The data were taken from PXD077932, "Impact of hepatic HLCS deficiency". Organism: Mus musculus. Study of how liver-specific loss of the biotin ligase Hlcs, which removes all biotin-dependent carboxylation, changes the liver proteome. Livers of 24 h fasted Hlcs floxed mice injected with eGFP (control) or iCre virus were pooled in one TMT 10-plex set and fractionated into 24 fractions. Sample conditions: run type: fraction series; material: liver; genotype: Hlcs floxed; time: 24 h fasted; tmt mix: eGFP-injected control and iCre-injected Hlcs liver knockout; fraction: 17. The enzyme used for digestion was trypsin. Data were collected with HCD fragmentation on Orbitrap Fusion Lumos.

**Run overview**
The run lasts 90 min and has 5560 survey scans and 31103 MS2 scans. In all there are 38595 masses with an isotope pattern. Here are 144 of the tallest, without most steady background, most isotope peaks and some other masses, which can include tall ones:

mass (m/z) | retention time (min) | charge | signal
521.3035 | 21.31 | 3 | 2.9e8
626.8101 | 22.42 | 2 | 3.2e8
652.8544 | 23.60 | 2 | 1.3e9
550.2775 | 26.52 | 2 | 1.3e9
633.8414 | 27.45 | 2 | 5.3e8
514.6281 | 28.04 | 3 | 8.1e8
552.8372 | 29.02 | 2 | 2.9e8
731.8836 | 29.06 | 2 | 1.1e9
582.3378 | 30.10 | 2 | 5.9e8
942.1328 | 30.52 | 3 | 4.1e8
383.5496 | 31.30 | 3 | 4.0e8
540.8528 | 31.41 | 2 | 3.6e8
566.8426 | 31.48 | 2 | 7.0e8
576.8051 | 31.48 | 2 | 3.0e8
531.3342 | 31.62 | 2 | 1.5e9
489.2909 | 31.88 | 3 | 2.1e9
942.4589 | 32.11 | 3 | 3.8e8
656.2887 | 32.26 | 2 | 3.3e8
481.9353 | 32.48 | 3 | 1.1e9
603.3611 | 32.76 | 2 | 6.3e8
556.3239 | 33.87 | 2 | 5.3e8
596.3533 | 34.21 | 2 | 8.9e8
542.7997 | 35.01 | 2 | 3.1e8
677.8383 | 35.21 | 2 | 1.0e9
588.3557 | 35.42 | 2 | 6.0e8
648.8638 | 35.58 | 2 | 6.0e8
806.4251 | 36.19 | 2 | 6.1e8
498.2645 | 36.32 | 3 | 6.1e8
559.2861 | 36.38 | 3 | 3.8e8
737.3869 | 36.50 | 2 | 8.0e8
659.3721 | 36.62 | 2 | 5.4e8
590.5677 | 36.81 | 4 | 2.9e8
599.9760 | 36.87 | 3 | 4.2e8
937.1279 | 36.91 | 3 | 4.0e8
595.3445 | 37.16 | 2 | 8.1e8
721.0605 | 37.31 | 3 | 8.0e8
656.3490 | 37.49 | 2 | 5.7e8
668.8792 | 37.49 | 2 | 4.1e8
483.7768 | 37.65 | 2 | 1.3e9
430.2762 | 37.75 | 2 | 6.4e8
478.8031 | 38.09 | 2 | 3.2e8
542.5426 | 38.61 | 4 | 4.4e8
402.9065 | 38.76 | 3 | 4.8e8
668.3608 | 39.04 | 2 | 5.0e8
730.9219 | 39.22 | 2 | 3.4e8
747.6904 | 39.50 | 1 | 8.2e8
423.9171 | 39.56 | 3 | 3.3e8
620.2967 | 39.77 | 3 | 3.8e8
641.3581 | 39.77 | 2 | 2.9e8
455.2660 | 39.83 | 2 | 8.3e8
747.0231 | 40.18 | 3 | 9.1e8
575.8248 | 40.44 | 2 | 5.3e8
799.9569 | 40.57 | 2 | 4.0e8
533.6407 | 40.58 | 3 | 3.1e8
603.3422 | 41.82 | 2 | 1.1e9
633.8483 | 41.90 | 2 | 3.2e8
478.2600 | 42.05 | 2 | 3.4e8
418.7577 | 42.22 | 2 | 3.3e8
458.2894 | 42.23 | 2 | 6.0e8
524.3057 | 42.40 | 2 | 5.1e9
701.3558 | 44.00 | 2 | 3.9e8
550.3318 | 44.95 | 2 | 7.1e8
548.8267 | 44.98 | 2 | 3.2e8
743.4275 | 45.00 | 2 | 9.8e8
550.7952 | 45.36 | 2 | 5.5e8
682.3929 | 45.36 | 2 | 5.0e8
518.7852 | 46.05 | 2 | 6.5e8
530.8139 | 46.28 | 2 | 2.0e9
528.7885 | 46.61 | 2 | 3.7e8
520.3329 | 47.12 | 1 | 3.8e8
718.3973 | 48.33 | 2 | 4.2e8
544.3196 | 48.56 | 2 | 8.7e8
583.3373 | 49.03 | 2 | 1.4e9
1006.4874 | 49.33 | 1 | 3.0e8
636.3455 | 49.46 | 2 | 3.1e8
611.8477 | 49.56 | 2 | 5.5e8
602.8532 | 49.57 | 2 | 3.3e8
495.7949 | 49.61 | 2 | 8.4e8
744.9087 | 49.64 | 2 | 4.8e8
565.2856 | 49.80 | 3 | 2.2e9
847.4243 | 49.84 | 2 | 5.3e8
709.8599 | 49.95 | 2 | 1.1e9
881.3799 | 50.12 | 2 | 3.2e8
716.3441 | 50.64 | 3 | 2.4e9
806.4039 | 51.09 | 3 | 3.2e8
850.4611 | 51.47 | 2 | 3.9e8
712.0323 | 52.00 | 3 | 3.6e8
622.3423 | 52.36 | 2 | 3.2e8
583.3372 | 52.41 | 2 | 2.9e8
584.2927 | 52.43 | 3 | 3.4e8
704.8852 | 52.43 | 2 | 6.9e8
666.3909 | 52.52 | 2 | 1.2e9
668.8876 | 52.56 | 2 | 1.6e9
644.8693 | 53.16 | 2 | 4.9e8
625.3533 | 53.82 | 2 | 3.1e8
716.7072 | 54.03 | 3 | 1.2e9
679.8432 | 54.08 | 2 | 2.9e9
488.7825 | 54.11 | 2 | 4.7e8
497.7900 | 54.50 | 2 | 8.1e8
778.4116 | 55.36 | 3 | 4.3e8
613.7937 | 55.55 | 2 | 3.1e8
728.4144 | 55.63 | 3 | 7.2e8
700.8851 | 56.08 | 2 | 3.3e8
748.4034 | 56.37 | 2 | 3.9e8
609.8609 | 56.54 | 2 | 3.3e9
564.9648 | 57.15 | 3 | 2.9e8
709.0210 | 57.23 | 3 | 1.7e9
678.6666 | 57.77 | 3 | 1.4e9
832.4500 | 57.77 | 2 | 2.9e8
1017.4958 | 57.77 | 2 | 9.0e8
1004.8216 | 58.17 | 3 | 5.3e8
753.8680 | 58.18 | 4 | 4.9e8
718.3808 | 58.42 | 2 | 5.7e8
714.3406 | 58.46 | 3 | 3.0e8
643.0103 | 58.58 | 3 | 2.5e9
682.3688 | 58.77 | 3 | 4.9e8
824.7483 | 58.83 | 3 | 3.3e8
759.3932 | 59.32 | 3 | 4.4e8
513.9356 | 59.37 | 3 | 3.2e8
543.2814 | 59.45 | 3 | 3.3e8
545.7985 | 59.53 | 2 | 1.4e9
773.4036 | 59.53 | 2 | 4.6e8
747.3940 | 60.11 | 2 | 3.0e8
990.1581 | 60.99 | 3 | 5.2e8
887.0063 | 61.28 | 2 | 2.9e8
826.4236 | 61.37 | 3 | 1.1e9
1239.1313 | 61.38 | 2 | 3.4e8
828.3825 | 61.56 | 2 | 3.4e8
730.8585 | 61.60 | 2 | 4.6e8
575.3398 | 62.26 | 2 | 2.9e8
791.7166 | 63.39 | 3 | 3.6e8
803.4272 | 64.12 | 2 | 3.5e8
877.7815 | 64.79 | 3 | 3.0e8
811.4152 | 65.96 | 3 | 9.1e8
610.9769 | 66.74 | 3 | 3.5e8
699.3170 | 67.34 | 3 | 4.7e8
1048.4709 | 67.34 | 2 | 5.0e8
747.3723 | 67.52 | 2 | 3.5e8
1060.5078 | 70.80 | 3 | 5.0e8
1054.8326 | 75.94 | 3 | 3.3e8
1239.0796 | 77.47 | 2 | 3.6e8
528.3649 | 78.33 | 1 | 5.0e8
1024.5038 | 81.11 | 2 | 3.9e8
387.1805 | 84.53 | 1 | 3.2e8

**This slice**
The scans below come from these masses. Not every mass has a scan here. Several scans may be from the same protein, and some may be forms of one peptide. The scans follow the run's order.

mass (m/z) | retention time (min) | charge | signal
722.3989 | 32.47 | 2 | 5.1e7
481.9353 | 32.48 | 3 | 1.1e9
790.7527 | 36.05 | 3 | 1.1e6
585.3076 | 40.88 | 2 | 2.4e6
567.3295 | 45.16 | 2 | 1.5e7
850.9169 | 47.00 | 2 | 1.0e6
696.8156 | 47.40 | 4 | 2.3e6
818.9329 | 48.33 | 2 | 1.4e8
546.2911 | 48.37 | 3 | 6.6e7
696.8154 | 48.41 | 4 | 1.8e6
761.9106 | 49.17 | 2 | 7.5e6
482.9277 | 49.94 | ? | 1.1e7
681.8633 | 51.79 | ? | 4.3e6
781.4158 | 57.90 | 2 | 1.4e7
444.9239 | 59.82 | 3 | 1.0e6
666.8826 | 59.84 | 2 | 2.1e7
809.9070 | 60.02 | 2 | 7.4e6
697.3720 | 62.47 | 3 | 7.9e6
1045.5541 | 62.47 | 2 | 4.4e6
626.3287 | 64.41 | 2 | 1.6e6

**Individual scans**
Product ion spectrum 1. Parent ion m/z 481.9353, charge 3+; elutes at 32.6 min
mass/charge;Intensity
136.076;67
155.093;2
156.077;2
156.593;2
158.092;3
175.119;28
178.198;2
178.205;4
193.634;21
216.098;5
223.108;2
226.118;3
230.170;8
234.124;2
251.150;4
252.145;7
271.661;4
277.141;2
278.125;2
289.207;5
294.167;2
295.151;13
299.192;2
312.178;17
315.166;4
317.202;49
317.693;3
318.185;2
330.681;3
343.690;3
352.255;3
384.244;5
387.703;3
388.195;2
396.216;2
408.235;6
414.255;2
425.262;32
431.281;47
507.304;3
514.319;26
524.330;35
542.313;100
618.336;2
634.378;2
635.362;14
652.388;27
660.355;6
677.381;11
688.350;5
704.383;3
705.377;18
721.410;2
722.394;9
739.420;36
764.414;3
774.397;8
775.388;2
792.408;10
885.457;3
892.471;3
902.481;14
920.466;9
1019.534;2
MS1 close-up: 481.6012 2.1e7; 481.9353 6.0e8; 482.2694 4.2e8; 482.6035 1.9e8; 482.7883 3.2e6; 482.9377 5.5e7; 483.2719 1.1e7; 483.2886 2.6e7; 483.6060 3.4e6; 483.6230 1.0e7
Potential peptides:
1. (+229.16)-SPQYSQVIHR, confident, 99%
Protein: Selenium-binding protein 2 (Selenbp2, Q63836) (or a close relative)
Peak assignments: 175.119 y1 +R; 312.178 y2 +H; 156.593 y2^2+; 425.262 y3 +I; 524.330 y4 +V; 652.388 y5 +Q; 739.420 y6 +S; 902.481 y7 +Y; 317.202 b1 +(+229.16)-S; 414.255 b2 +P; 542.313 b3 +Q; 705.377 b4 +Y; 792.408 b5 +S; 920.466 b6 +Q; 1019.534 b7 +V; 158.092 y1-NH3; 294.167 y2-H2O; 295.151 y2-NH3; 408.235 y3-NH3; 507.304 y4-NH3; 635.362 y5-NH3; 318.185 y5-NH3^2+; 721.410 y6-H2O; 722.394 y6-NH3; 885.457 y7-NH3; 688.350 b4-NH3; 774.397 b5-H2O; 775.388 b5-NH3; 289.207 a1; 514.319 a3; 677.381 a4; 764.414 a5; 892.471 a6; 216.098 int SQ; 226.118 int PQ; 251.150 int IH; 315.166 int SQV; 136.076 imm Y; 230.170 cleaved tag

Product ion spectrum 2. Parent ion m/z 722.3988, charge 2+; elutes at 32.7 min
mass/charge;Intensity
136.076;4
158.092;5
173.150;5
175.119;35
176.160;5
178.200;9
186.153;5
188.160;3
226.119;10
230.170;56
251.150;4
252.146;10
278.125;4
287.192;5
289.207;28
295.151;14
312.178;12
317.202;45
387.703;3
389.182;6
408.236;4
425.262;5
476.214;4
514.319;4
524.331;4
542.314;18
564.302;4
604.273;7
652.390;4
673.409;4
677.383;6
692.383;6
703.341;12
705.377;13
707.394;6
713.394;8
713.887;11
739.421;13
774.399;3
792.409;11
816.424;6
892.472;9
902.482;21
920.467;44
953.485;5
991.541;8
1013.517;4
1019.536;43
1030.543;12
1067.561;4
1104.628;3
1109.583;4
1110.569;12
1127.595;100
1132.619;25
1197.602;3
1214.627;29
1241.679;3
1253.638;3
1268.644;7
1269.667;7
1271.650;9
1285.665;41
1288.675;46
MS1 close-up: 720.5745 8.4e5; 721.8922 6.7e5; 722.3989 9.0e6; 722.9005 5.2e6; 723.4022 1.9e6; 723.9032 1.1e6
Same neutral mass as scan 1, at another charge and at about the same time. Recurring here: that scan's b7, y1, y2, y3, y4, y5, y6 and y7.
Potential peptides:
1. (+229.16)-SPQYSQVIHR, confident, 99%
Protein: Selenium-binding protein 2 (Selenbp2, Q63836) (or a close relative)
Peak assignments: 175.119 y1 +R; 312.178 y2 +H; 425.262 y3 +I; 524.331 y4 +V; 652.390 y5 +Q; 739.421 y6 +S; 902.482 y7 +Y; 1030.543 y8 +Q; 1127.595 y9 +P; 564.302 y9^2+; 317.202 b1 +(+229.16)-S; 542.314 b3 +PQ; 705.377 b4 +Y; 792.409 b5 +S; 920.467 b6 +Q; 1019.536 b7 +V; 1132.619 b8 +I; 158.092 y1-NH3; 295.151 y2-NH3; 408.236 y3-NH3; 1013.517 y8-NH3; 1109.583 y9-H2O; 1110.569 y9-NH3; 774.399 b5-H2O; 289.207 a1; 514.319 a3; 677.383 a4; 892.472 a6; 991.541 a7; 1104.628 a8; 713.394 p-H2O^2+; 713.887 p-NH3^2+; 226.119 int PQ; 251.150 int IH; 389.182 int PQY; 476.214 int PQYS; 604.273 int PQYSQ; 703.341 int PQYSQV; 136.076 imm Y; 230.170 cleaved tag

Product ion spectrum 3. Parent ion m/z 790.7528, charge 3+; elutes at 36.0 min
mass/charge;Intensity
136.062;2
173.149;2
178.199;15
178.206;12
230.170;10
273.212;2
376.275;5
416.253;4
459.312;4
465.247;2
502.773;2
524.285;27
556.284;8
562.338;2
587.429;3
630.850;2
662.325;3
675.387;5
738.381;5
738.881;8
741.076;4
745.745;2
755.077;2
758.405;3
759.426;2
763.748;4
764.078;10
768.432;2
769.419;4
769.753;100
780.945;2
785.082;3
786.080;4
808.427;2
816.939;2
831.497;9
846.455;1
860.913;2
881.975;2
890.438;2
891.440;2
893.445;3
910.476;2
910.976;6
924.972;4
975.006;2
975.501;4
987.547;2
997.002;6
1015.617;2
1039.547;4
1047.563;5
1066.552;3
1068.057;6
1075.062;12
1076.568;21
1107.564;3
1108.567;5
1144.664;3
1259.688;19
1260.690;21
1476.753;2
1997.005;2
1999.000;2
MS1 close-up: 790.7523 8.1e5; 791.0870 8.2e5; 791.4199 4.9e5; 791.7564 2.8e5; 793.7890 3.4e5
Potential peptides:
1. (+229.16)-K(+229.16)EDALEDTRDSEM(+15.99)K(+229.16), probable, 90%
Protein: Clusterin (Clu, Q06890)
Peak assignments: 376.275 y1 +K(+229.16); 556.284 y7^2+; 587.429 b1 +(+229.16)-K(+229.16); 831.497 b3 +ED; 416.253 b3^2+; 1015.617 b5 +AL; 1144.664 b6 +E; 1259.688 b7 +D; 459.312 y2-CH4SO; 675.387 y4-CH4SO; 1047.563 y7-CH4SO; 524.285 y7-CH4SO^2+; 769.419 p-CH4SO^3+; 785.082 p-NH3^3+; 230.170 cleaved tag; 1260.690 b7 isotope

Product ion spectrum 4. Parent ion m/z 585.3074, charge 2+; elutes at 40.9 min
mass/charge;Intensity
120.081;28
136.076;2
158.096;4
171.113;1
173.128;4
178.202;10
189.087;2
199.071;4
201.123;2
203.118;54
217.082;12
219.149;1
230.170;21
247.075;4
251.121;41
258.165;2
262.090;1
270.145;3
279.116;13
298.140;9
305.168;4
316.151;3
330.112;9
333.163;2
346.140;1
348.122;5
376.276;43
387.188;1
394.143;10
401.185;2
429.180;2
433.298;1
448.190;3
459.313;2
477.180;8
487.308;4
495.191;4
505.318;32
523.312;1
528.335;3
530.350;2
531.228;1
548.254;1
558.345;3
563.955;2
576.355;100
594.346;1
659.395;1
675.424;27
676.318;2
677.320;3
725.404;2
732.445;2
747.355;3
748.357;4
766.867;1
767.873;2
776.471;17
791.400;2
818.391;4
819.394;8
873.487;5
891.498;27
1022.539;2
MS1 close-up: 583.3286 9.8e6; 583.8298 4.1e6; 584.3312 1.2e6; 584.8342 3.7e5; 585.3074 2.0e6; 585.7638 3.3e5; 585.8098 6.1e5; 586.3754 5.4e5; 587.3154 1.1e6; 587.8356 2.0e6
Potential peptides:
1. FMDTVAEK(+229.16), confident, 99%
Protein: Clusterin (Clu, Q06890)
Peak assignments: 376.276 y1 +K(+229.16); 505.318 y2 +E; 576.355 y3 +A; 675.424 y4 +V; 776.471 y5 +T; 891.498 y6 +D; 1022.539 y7 +M; 279.116 b2 +FM; 394.143 b3 +D; 495.191 b4 +T; 487.308 y2-H2O; 558.345 y3-H2O; 873.487 y6-H2O; 477.180 b4-H2O; 251.121 a2; 171.113 int VA; 173.128 int TV-CO; 189.087 int DT-CO; 199.071 int DT-H2O; 201.123 int TV; 217.082 int DT; 247.075 int MD; 298.140 int DTV-H2O; 316.151 int DTV; 330.112 int MDT-H2O; 348.122 int MDT; 387.188 int DTVA; 120.081 imm F; 230.170 cleaved tag

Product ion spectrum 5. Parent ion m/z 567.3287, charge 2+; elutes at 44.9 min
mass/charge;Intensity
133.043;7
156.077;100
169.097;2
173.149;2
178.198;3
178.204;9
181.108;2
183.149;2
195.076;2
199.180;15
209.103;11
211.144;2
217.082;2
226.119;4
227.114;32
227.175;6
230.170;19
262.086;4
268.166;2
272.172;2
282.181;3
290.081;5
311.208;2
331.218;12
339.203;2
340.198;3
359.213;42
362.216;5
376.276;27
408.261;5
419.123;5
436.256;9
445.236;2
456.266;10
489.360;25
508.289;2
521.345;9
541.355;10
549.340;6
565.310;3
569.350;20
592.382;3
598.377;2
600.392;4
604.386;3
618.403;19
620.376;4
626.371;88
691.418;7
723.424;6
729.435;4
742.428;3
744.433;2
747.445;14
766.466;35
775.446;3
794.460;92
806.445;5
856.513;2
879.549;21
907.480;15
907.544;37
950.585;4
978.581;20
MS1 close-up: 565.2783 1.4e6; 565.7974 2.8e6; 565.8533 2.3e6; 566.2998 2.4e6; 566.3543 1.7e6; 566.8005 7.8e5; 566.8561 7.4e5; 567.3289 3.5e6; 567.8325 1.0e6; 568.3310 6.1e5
Potential peptides:
1. (+229.16)-EPLGPALAH, confident, 99%
Protein: Selenium-binding protein 2 (Selenbp2, Q63836) (or a close relative)
Peak assignments: 156.077 y1 +H; 227.114 y2 +A; 340.198 y3 +L; 508.289 y5 +PA; 565.310 y6 +G; 775.446 y8 +PL; 359.213 b1 +(+229.16)-E; 456.266 b2 +P; 569.350 b3 +L; 626.371 b4 +G; 723.424 b5 +P; 794.460 b6 +A; 907.544 b7 +L; 978.581 b8 +A; 209.103 y2-H2O; 331.218 a1; 541.355 a3; 598.377 a4; 766.466 a6; 879.549 a7; 950.585 a8; 169.097 int PA; 183.149 int PL-CO; 211.144 int PL; 226.119 int GPA; 268.166 int PLG; 282.181 int PAL; 339.203 int LGPA; 436.256 int PLGPA; 549.340 int PLGPAL; 230.170 cleaved tag

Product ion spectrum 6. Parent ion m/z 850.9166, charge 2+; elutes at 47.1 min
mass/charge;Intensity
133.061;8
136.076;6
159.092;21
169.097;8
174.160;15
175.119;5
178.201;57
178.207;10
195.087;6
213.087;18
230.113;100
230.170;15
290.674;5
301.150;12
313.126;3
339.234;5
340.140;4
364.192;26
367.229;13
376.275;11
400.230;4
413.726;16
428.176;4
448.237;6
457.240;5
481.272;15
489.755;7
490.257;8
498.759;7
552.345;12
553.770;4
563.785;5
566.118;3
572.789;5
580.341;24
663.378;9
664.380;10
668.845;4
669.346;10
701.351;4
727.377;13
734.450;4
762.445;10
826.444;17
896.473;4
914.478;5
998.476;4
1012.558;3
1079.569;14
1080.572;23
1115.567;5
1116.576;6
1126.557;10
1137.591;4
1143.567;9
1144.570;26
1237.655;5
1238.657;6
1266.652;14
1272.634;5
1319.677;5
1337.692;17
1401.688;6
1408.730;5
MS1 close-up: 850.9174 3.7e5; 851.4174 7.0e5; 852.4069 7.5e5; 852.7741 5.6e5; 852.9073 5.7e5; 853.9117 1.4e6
Potential peptides:
1. (+229.16)-HNVM(+15.99)VSTEWAAPN, confident, 99%
Protein: Selenium-binding protein 2 (Selenbp2, Q63836) (or a close relative)
Peak assignments: 133.061 y1 +N; 230.113 y2 +P; 301.150 y3 +A; 367.229 b1 +(+229.16)-H; 481.272 b2 +N; 580.341 b3 +V; 727.377 b4 +M(+15.99); 826.444 b5 +V; 457.240 b6^2+ +S; 1143.567 b8 +TE; 213.087 y2-NH3; 663.378 b4-CH4SO; 762.445 b5-CH4SO; 448.237 b6-H2O^2+; 498.759 b7-H2O^2+; 1079.569 b8-CH4SO; 339.234 a1; 552.345 a3; 1115.567 a8; 169.097 int AP; 159.092 imm W; 230.170 cleaved tag; 1116.576 a8 isotope

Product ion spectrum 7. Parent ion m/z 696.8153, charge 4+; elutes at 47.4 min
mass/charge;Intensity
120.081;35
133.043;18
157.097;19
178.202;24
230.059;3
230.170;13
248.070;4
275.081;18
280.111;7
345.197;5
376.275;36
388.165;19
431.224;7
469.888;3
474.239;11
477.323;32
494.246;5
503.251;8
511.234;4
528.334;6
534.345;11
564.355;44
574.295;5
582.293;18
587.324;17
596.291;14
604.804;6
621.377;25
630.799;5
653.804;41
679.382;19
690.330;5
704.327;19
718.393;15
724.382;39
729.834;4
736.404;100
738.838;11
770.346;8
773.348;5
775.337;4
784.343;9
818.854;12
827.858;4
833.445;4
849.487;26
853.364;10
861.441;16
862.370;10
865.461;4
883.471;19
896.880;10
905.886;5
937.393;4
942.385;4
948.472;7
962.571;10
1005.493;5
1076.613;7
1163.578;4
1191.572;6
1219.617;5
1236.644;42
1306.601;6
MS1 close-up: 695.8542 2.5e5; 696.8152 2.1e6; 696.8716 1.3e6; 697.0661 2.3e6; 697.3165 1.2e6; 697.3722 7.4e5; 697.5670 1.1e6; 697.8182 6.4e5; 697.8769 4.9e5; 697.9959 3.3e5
Potential peptides:
1. (+229.16)-DELHHSGWN(+0.98)TC(+57.02)SSC(+57.02)FGDSTK(+229.16), confident, 99%
Protein: Selenium-binding protein 2 (Selenbp2, Q63836) (or a close relative)
Peak assignments: 376.275 y1 +K(+229.16); 477.323 y2 +T; 564.355 y3 +S; 679.382 y4 +D; 736.404 y5 +G; 883.471 y6 +F; 345.197 b1 +(+229.16)-D; 474.239 b2 +E; 587.324 b3 +L; 724.382 b4 +H; 861.441 b5 +H; 431.224 b5^2+; 948.472 b6 +S; 1005.493 b7 +G; 503.251 b7^2+; 1191.572 b8 +W; 596.291 b8^2+; 1306.601 b9 +N(+0.98); 653.804 b9^2+; 704.327 b10^2+ +T; 469.888 b10^3+; 784.343 b11^2+ +C(+57.02); 827.858 b12^2+ +S; 718.393 y5-H2O; 865.461 y6-H2O; 494.246 b7-H2O^2+; 775.337 b11-H2O^2+; 818.854 b12-H2O^2+; 862.370 b13-H2O^2+; 942.385 b14-H2O^2+; 833.445 a5; 1163.578 a8; 230.059 int C(+57.02)S-H2O; 248.070 int C(+57.02)S; 120.081 imm F; 133.043 imm C(cam); 230.170 cleaved tag

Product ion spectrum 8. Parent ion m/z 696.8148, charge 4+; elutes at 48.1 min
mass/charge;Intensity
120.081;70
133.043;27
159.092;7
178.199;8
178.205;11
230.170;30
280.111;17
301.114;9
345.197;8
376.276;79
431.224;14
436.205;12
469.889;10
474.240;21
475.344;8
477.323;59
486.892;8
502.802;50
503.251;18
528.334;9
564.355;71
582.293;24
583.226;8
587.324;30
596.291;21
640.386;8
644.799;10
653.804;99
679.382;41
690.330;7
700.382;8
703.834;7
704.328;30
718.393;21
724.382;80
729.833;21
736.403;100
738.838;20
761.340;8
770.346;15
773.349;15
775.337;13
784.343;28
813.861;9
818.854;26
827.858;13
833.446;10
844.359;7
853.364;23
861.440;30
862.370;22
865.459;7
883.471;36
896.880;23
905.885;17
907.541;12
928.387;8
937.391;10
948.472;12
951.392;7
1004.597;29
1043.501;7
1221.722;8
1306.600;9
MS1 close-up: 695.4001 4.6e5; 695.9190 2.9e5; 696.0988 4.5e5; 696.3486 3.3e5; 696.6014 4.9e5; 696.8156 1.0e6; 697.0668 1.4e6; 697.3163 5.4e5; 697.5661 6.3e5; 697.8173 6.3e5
The same precursor as scan 7. The peaks in common include that scan's b11^2+, b12^2+, y1, y2, y3, y4, y5 and y6.
Potential peptides:
1. (+229.16)-DELHHSGWN(+0.98)TC(+57.02)SSC(+57.02)FGDSTK(+229.16), confident, 99%
Protein: Selenium-binding protein 2 (Selenbp2, Q63836) (or a close relative)
Peak assignments: 376.276 y1 +K(+229.16); 477.323 y2 +T; 564.355 y3 +S; 679.382 y4 +D; 736.403 y5 +G; 883.471 y6 +F; 1043.501 y7 +C(+57.02); 345.197 b1 +(+229.16)-D; 474.240 b2 +E; 587.324 b3 +L; 724.382 b4 +H; 861.440 b5 +H; 431.224 b5^2+; 948.472 b6 +S; 503.251 b7^2+ +G; 596.291 b8^2+ +W; 1306.600 b9 +N(+0.98); 653.804 b9^2+; 436.205 b9^3+; 704.328 b10^2+ +T; 469.889 b10^3+; 784.343 b11^2+ +C(+57.02); 827.858 b12^2+ +S; 951.392 b14^2+ +SC(+57.02); 718.393 y5-H2O; 865.459 y6-H2O; 644.799 b9-H2O^2+; 775.337 b11-H2O^2+; 818.854 b12-H2O^2+; 862.370 b13-H2O^2+; 833.446 a5; 120.081 imm F; 133.043 imm C(cam); 159.092 imm W; 230.170 cleaved tag

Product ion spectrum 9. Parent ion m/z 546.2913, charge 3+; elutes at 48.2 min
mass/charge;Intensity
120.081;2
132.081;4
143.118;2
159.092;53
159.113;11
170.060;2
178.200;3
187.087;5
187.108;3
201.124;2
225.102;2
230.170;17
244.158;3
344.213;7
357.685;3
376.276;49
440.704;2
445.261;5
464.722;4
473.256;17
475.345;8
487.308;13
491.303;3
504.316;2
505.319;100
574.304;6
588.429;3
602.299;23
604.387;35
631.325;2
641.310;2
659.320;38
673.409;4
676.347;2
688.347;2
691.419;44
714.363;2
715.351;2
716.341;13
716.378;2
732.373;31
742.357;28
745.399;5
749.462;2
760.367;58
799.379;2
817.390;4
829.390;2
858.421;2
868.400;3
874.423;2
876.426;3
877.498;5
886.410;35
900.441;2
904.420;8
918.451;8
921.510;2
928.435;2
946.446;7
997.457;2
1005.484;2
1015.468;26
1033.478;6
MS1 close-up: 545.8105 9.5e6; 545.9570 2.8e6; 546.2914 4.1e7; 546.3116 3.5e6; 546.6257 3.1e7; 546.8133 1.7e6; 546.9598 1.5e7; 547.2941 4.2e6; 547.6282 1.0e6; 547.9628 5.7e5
Potential peptides:
1. (+229.16)-NEEGTWSVEK(+229.16), confident, 99%
Protein: Selenium-binding protein 2 (Selenbp2, Q63836)
Peak assignments: 376.276 y1 +K(+229.16); 505.319 y2 +E; 604.387 y3 +V; 691.419 y4 +S; 877.498 y5 +W; 344.213 b1 +(+229.16)-N; 473.256 b2 +E; 602.299 b3 +E; 659.320 b4 +G; 760.367 b5 +T; 946.446 b6 +W; 1033.478 b7 +S; 487.308 y2-H2O; 244.158 y2-H2O^2+; 673.409 y4-H2O; 641.310 b4-H2O; 742.357 b5-H2O; 928.435 b6-H2O; 1015.468 b7-H2O; 445.261 a2; 574.304 a3; 631.325 a4; 732.373 a5; 918.451 a6; 1005.484 a7; 159.113 int SV-CO; 187.108 int SV; 159.092 imm W; 230.170 cleaved tag

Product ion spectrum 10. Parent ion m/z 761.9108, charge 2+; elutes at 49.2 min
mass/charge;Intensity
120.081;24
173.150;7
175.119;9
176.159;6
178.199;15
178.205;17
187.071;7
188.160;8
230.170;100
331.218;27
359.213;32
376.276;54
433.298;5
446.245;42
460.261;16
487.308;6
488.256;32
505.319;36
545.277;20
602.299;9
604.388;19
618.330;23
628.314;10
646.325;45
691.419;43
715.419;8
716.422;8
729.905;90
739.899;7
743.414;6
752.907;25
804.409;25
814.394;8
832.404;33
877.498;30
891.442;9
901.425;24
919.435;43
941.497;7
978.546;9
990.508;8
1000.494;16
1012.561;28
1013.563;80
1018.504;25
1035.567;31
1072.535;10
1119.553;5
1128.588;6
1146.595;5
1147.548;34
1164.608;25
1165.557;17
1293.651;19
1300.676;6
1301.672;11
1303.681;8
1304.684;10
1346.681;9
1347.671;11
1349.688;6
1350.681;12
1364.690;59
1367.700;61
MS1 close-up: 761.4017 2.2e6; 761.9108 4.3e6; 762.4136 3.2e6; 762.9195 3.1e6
Against scan 9, this peptide measures about 114.05 Da lighter. The peaks in common include scan 9's y1, y2, y3, y4 and y5. Moved by the same mass: scan 9's b2 to 359.213 (b1 here), b3 to 488.256 (b2 here), b4 to 545.277 (b3 here), b5 to 646.325 (b4 here), b6 to 832.404 (b5 here).
Potential peptides:
1. (+229.16)-EEGTWSVEK(+229.16), confident, 99%
Protein: Selenium-binding protein 2 (Selenbp2, Q63836)
Peak assignments: 376.276 y1 +K(+229.16); 505.319 y2 +E; 604.388 y3 +V; 691.419 y4 +S; 877.498 y5 +W; 978.546 y6 +T; 1035.567 y7 +G; 1164.608 y8 +E; 359.213 b1 +(+229.16)-E; 488.256 b2 +E; 545.277 b3 +G; 646.325 b4 +T; 832.404 b5 +W; 919.435 b6 +S; 1018.504 b7 +V; 1147.548 b8 +E; 487.308 y2-H2O; 1146.595 y8-H2O; 628.314 b4-H2O; 814.394 b5-H2O; 901.425 b6-H2O; 1000.494 b7-H2O; 331.218 a1; 460.261 a2; 618.330 a4; 804.409 a5; 891.442 a6; 990.508 a7; 1119.553 a8; 752.907 p-H2O^2+; 187.071 int EG; 230.170 cleaved tag

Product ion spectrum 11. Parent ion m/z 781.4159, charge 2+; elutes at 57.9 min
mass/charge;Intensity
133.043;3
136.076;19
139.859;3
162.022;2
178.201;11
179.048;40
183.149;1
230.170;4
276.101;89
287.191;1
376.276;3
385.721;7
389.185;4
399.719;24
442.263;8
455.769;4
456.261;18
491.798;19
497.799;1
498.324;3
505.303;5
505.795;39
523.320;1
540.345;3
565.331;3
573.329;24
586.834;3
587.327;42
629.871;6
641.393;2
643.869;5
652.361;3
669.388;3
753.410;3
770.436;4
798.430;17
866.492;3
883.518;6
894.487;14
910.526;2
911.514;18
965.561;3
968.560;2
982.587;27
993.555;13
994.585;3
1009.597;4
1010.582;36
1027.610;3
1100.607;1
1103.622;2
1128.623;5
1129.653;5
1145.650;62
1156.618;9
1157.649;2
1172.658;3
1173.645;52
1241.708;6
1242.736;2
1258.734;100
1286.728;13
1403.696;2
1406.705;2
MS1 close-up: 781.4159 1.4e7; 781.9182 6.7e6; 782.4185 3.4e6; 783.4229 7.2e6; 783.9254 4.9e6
Potential peptides:
1. (+229.16)-GPREEIVYLPC(+57.02), confident, 99%
Protein: Selenium-binding protein 2 (Selenbp2, Q63836) (or a close relative)
Peak assignments: 179.048 y1 +C(+57.02); 276.101 y2 +P; 389.185 y3 +L; 287.191 b1 +(+229.16)-G; 540.345 b3 +PR; 669.388 b4 +E; 798.430 b5 +E; 399.719 b5^2+; 911.514 b6 +I; 456.261 b6^2+; 1010.582 b7 +V; 505.795 b7^2+; 1173.645 b8 +Y; 587.327 b8^2+; 1286.728 b9 +L; 643.869 b9^2+; 523.320 b3-NH3; 652.361 b4-NH3; 894.487 b6-NH3; 993.555 b7-NH3; 1156.618 b8-NH3; 641.393 a4; 770.436 a5; 883.518 a6; 982.587 a7; 1145.650 a8; 1258.734 a9; 133.043 imm C(cam); 136.076 imm Y; 230.170 cleaved tag

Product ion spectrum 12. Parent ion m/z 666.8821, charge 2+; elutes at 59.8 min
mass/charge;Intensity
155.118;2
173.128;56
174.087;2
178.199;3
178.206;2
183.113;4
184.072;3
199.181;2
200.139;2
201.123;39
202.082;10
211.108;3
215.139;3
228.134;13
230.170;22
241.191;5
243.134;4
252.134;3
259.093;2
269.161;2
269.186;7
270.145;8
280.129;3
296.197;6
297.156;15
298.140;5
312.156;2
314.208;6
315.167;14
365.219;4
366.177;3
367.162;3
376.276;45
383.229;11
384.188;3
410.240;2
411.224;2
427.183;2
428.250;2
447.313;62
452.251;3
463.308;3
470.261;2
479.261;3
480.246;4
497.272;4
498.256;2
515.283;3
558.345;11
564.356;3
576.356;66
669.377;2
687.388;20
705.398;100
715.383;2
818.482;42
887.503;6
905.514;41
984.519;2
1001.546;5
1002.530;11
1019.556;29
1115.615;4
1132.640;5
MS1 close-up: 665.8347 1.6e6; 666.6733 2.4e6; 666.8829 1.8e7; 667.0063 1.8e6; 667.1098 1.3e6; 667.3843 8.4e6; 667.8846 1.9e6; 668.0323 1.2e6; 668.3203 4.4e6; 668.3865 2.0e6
Potential peptides:
1. SLLNSLEEAK(+229.16), confident, 99%
Protein: Clusterin (Clu, Q06890)
Peak assignments: 376.276 y1 +K(+229.16); 447.313 y2 +A; 576.356 y3 +E; 705.398 y4 +E; 818.482 y5 +L; 905.514 y6 +S; 1019.556 y7 +N; 1132.640 y8 +L; 201.123 b2 +SL; 314.208 b3 +L; 428.250 b4 +N; 515.283 b5 +S; 558.345 y3-H2O; 687.388 y4-H2O; 887.503 y6-H2O; 1001.546 y7-H2O; 1002.530 y7-NH3; 1115.615 y8-NH3; 183.113 b2-H2O; 296.197 b3-H2O; 410.240 b4-H2O; 411.224 b4-NH3; 497.272 b5-H2O; 498.256 b5-NH3; 173.128 a2; 174.087 int NS-CO; 184.072 int NS-H2O; 200.139 int LN-CO; 202.082 int NS; 215.139 int LE-CO; 228.134 int LN; 243.134 int LE; 259.093 int EE; 297.156 int LNS-H2O; 315.167 int LNS; 230.170 cleaved tag

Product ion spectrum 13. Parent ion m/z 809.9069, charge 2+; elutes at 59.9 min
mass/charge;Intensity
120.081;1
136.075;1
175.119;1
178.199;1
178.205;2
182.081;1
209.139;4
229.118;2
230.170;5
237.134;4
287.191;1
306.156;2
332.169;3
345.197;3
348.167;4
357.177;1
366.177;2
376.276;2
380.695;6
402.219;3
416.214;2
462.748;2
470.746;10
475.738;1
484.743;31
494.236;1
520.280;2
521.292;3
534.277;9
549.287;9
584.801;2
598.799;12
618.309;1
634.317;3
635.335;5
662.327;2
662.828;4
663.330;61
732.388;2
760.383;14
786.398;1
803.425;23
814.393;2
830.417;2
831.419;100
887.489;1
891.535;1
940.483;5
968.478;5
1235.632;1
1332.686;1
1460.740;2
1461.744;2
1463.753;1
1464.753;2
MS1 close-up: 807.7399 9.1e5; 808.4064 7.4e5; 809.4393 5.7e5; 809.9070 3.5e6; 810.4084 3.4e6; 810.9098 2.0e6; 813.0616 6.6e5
Potential peptides:
1. (+229.16)-DGFNPAHVEAGLY, confident, 99%
Protein: Selenium-binding protein 2 (Selenbp2, Q63836) (or a close relative)
Peak assignments: 182.081 y1 +Y; 345.197 b1 +(+229.16)-D; 402.219 b2 +G; 549.287 b3 +F; 663.330 b4 +N; 760.383 b5 +P; 831.419 b6 +A; 968.478 b7 +H; 484.743 b7^2+; 534.277 b8^2+ +V; 598.799 b9^2+ +E; 634.317 b10^2+ +A; 662.828 b11^2+ +G; 814.393 b6-NH3; 475.738 b7-H2O^2+; 521.292 a3; 635.335 a4; 732.388 a5; 803.425 a6; 940.483 a7; 209.139 int HV-CO; 229.118 int VE; 237.134 int HV; 306.156 int PAH; 348.167 int HVE-H2O; 357.177 int VEAG; 366.177 int HVE; 120.081 imm F; 136.075 imm Y; 230.170 cleaved tag

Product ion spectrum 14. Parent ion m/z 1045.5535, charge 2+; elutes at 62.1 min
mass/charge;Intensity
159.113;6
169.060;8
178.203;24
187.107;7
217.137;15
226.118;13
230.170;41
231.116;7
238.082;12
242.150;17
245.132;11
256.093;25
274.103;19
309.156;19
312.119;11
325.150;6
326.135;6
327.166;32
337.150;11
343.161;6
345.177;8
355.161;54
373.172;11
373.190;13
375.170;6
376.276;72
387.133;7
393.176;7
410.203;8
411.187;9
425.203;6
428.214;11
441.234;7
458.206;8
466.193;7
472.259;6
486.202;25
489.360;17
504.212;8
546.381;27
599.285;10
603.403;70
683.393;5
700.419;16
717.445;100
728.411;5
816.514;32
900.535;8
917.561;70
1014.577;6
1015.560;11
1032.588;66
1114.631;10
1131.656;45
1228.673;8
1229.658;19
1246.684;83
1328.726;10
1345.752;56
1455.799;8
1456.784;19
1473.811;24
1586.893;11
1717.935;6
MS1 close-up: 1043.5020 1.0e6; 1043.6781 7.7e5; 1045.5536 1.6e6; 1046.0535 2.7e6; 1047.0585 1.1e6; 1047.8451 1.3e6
Potential peptides:
1. EGSVMLQVDVDTVNGGLK(+229.16), confident, 99%
Protein: Selenium-binding protein 2 (Selenbp2, Q63836)
Peak assignments: 376.276 y1 +K(+229.16); 489.360 y2 +L; 546.381 y3 +G; 603.403 y4 +G; 717.445 y5 +N; 816.514 y6 +V; 917.561 y7 +T; 1032.588 y8 +D; 1131.656 y9 +V; 1246.684 y10 +D; 1345.752 y11 +V; 1473.811 y12 +Q; 1586.893 y13 +L; 1717.935 y14 +M; 274.103 b3 +EGS; 373.172 b4 +V; 504.212 b5 +M; 700.419 y5-NH3; 900.535 y7-NH3; 1014.577 y8-H2O; 1015.560 y8-NH3; 1114.631 y9-NH3; 1228.673 y10-H2O; 1229.658 y10-NH3; 1328.726 y11-NH3; 1455.799 y12-H2O; 1456.784 y12-NH3; 169.060 b2-H2O; 256.093 b3-H2O; 355.161 b4-H2O; 486.202 b5-H2O; 599.285 b6-H2O; 345.177 a4; 159.113 int SV-CO; 187.107 int SV; 217.137 int ML-CO; 231.116 int VM; 242.150 int LQ; 245.132 int ML; 343.161 int QVD; 373.190 int MLQ; 375.170 int GSVM; 472.259 int VMLQ; 230.170 cleaved tag

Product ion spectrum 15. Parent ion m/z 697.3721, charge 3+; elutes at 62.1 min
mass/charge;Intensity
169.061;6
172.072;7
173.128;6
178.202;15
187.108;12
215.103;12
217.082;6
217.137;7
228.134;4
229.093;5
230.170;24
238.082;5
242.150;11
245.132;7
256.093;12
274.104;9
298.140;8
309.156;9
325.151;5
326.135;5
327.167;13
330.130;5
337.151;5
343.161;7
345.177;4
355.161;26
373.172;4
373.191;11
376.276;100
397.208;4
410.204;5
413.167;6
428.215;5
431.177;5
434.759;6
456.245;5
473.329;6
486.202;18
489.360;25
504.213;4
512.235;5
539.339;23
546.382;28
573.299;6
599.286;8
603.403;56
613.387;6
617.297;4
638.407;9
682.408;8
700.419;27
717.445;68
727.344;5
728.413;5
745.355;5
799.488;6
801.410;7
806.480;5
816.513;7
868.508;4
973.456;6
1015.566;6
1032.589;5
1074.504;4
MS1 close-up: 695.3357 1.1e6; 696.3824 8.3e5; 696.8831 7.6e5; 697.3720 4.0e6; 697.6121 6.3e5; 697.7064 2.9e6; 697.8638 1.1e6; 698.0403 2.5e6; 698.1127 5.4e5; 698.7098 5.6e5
Same neutral mass as scan 14, in a different charge state and at about the same time. Recurring here: scan 14's b5, y1, y2, y3, y4, y5, y6 and y8.
Potential peptides:
1. EGSVMLQVDVDTVNGGLK(+229.16), confident, 99%
Protein: Selenium-binding protein 2 (Selenbp2, Q63836)
Peak assignments: 376.276 y1 +K(+229.16); 489.360 y2 +L; 546.382 y3 +G; 603.403 y4 +G; 717.445 y5 +N; 816.513 y6 +V; 1032.589 y8 +DT; 274.104 b3 +EGS; 373.172 b4 +V; 504.213 b5 +M; 617.297 b6 +L; 745.355 b7 +Q; 700.419 y5-NH3; 799.488 y6-NH3; 1015.566 y8-NH3; 169.061 b2-H2O; 256.093 b3-H2O; 355.161 b4-H2O; 486.202 b5-H2O; 599.286 b6-H2O; 727.344 b7-H2O; 345.177 a4; 172.072 int NG; 187.108 int SV; 215.103 int VD; 217.082 int DT; 217.137 int ML-CO; 228.134 int QV; 229.093 int NGG; 242.150 int LQ; 245.132 int ML; 330.130 int DVD; 343.161 int QVD; 373.191 int MLQ; 431.177 int DVDT; 456.245 int LQVD; 230.170 cleaved tag

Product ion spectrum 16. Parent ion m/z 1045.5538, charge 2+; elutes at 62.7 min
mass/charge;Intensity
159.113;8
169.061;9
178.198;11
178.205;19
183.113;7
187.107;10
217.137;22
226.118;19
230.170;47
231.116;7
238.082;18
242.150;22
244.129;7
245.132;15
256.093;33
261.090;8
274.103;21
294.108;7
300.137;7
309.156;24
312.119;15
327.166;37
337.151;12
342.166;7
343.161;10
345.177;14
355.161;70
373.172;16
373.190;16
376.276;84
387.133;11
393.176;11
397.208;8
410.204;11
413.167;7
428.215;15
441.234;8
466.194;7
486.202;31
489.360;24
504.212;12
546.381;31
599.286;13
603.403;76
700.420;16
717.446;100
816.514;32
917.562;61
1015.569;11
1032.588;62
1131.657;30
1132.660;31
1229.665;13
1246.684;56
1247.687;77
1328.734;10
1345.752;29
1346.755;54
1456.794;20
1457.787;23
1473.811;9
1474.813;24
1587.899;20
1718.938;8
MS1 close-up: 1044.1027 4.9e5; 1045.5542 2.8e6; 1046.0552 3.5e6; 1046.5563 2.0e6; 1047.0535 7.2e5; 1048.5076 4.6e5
Same precursor as scan 14. The peaks in common include that scan's y5, y6, y7, y8, y9, y10, y11 and y12.
Potential peptides:
1. EGSVMLQVDVDTVNGGLK(+229.16), confident, 99%
Protein: Selenium-binding protein 2 (Selenbp2, Q63836)
Peak assignments: 376.276 y1 +K(+229.16); 489.360 y2 +L; 546.381 y3 +G; 603.403 y4 +G; 717.446 y5 +N; 816.514 y6 +V; 917.562 y7 +T; 1032.588 y8 +D; 1131.657 y9 +V; 1246.684 y10 +D; 1345.752 y11 +V; 1473.811 y12 +Q; 274.103 b3 +EGS; 373.172 b4 +V; 504.212 b5 +M; 700.420 y5-NH3; 1015.569 y8-NH3; 1229.665 y10-NH3; 1328.734 y11-NH3; 1456.794 y12-NH3; 169.061 b2-H2O; 256.093 b3-H2O; 355.161 b4-H2O; 486.202 b5-H2O; 599.286 b6-H2O; 345.177 a4; 159.113 int SV-CO; 187.107 int SV; 217.137 int ML-CO; 226.118 int GSV-H2O; 231.116 int VM; 242.150 int LQ; 244.129 int GSV; 245.132 int ML; 343.161 int QVD; 373.190 int MLQ; 230.170 cleaved tag; 1132.660 y9 isotope; 1247.687 y10 isotope; 1457.787 y12-NH3 isotope

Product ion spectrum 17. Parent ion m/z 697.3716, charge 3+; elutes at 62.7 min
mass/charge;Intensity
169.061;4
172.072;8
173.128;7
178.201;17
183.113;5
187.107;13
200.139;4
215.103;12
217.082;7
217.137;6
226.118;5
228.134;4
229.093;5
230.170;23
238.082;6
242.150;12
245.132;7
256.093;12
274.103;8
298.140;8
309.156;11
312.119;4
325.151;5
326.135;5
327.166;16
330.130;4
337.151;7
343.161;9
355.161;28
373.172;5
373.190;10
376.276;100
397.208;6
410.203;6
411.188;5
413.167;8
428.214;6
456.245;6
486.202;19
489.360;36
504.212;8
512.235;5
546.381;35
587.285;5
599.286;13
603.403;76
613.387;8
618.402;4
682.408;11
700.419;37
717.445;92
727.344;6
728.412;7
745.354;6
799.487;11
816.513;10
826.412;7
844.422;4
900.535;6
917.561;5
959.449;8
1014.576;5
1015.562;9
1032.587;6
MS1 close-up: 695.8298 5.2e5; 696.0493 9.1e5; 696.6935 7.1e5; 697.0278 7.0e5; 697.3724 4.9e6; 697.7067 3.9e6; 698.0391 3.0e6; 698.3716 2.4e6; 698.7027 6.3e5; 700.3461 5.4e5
The same neutral mass as scan 16, at another charge and at about the same time. The peaks in common include scan 16's y1, y2, y3, y4, y5, y6, y7 and y8.
Potential peptides:
1. EGSVMLQVDVDTVNGGLK(+229.16), confident, 99%
Protein: Selenium-binding protein 2 (Selenbp2, Q63836)
Peak assignments: 376.276 y1 +K(+229.16); 489.360 y2 +L; 546.381 y3 +G; 603.403 y4 +G; 717.445 y5 +N; 816.513 y6 +V; 917.561 y7 +T; 1032.587 y8 +D; 274.103 b3 +EGS; 373.172 b4 +V; 504.212 b5 +M; 745.354 b7 +LQ; 844.422 b8 +V; 959.449 b9 +D; 700.419 y5-NH3; 799.487 y6-NH3; 900.535 y7-NH3; 1014.576 y8-H2O; 1015.562 y8-NH3; 169.061 b2-H2O; 256.093 b3-H2O; 355.161 b4-H2O; 486.202 b5-H2O; 599.286 b6-H2O; 727.344 b7-H2O; 826.412 b8-H2O; 172.072 int NG; 187.107 int SV; 200.139 int QV-CO; 215.103 int VD; 217.082 int DT; 217.137 int ML-CO; 228.134 int QV; 229.093 int NGG; 242.150 int LQ; 245.132 int ML; 330.130 int DVD; 343.161 int QVD; 373.190 int MLQ; 456.245 int LQVD; 230.170 cleaved tag

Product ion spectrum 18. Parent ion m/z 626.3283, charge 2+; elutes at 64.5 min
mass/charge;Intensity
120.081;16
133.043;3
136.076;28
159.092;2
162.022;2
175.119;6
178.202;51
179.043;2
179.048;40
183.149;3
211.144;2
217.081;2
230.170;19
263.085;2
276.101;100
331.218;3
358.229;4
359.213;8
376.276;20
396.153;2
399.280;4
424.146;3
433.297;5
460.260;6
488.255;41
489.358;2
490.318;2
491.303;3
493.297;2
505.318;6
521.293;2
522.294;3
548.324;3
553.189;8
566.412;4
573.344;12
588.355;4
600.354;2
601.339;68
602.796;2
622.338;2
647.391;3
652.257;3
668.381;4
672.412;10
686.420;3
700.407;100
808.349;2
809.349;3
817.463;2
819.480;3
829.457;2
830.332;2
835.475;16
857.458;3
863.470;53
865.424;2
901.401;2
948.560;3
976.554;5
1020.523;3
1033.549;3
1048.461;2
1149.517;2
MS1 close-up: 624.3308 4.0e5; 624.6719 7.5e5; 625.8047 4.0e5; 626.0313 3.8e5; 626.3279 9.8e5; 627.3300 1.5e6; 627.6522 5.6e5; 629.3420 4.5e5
Against scan 11, the neutral mass is about 310.18 Da lighter. The peaks in common include scan 11's y1 and y2. Moved by the same mass: scan 11's b4 to 359.213 (b1 here), b5 to 488.255 (b2 here), b6 to 601.339 (b3 here), b7 to 700.407 (b4 here), b8 to 863.470 (b5 here).
Potential peptides:
1. (+229.16)-EEIVYLPC(+57.02), confident, 99%
Protein: Selenium-binding protein 2 (Selenbp2, Q63836) (or a close relative)
Peak assignments: 179.048 y1 +C(+57.02); 276.101 y2 +P; 359.213 b1 +(+229.16)-E; 488.255 b2 +E; 601.339 b3 +I; 700.407 b4 +V; 863.470 b5 +Y; 976.554 b6 +L; 331.218 a1; 460.260 a2; 573.344 a3; 672.412 a4; 835.475 a5; 948.560 a6; 183.149 int LP-CO; 211.144 int LP; 133.043 imm C(cam); 136.076 imm Y; 230.170 cleaved tag

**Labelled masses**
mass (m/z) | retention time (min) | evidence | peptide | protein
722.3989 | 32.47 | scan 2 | (+229.16)-SPQYSQVIHR | Selenbp2 (or a close relative)
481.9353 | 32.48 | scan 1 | (+229.16)-SPQYSQVIHR | Selenbp2 (or a close relative)
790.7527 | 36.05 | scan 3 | (+229.16)-K(+229.16)EDALEDTRDSEM(+15.99)K(+229.16) | Clu
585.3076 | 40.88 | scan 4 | FMDTVAEK(+229.16) | Clu
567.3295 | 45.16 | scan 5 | (+229.16)-EPLGPALAH | Selenbp2 (or a close relative)
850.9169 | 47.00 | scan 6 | (+229.16)-HNVM(+15.99)VSTEWAAPN | Selenbp2 (or a close relative)
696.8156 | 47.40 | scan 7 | (+229.16)-DELHHSGWN(+0.98)TC(+57.02)SSC(+57.02)FGDSTK(+229.16) | Selenbp2 (or a close relative)
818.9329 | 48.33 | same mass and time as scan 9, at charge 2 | (+229.16)-NEEGTWSVEK(+229.16) | Selenbp2
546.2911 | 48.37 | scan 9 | (+229.16)-NEEGTWSVEK(+229.16) | Selenbp2
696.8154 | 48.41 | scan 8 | (+229.16)-DELHHSGWN(+0.98)TC(+57.02)SSC(+57.02)FGDSTK(+229.16) | Selenbp2 (or a close relative)
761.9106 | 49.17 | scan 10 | (+229.16)-EEGTWSVEK(+229.16) | Selenbp2
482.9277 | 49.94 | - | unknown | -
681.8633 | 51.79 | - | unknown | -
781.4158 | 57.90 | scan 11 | (+229.16)-GPREEIVYLPC(+57.02) | Selenbp2 (or a close relative)
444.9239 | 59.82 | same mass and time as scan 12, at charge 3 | SLLNSLEEAK(+229.16) | Clu
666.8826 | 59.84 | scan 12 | SLLNSLEEAK(+229.16) | Clu
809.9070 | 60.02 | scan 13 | (+229.16)-DGFNPAHVEAGLY | Selenbp2 (or a close relative)
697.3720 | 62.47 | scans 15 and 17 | EGSVMLQVDVDTVNGGLK(+229.16) | Selenbp2
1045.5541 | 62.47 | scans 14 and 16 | EGSVMLQVDVDTVNGGLK(+229.16) | Selenbp2
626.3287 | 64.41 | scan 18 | (+229.16)-EEIVYLPC(+57.02) | Selenbp2 (or a close relative)

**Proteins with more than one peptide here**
- Scans 1, 2, 5, 6, 7, 8, 9, 10, 11, 13, 14, 15, 16, 17 and 18: 10 peptides of Selenium-binding protein 2 (Selenbp2, Q63836). These scans cover residues 21-31, 53-62, 70-89, 196-208, 212-224, 280-289, 420-437 and 449-457 of its 472 residues. 7 of the peptides could also come from a close relative.
- Scans 3, 4 and 12: 3 peptides of Clusterin (Clu, Q06890). These scans cover residues 68-77, 80-93 and 429-436 of its 448 residues.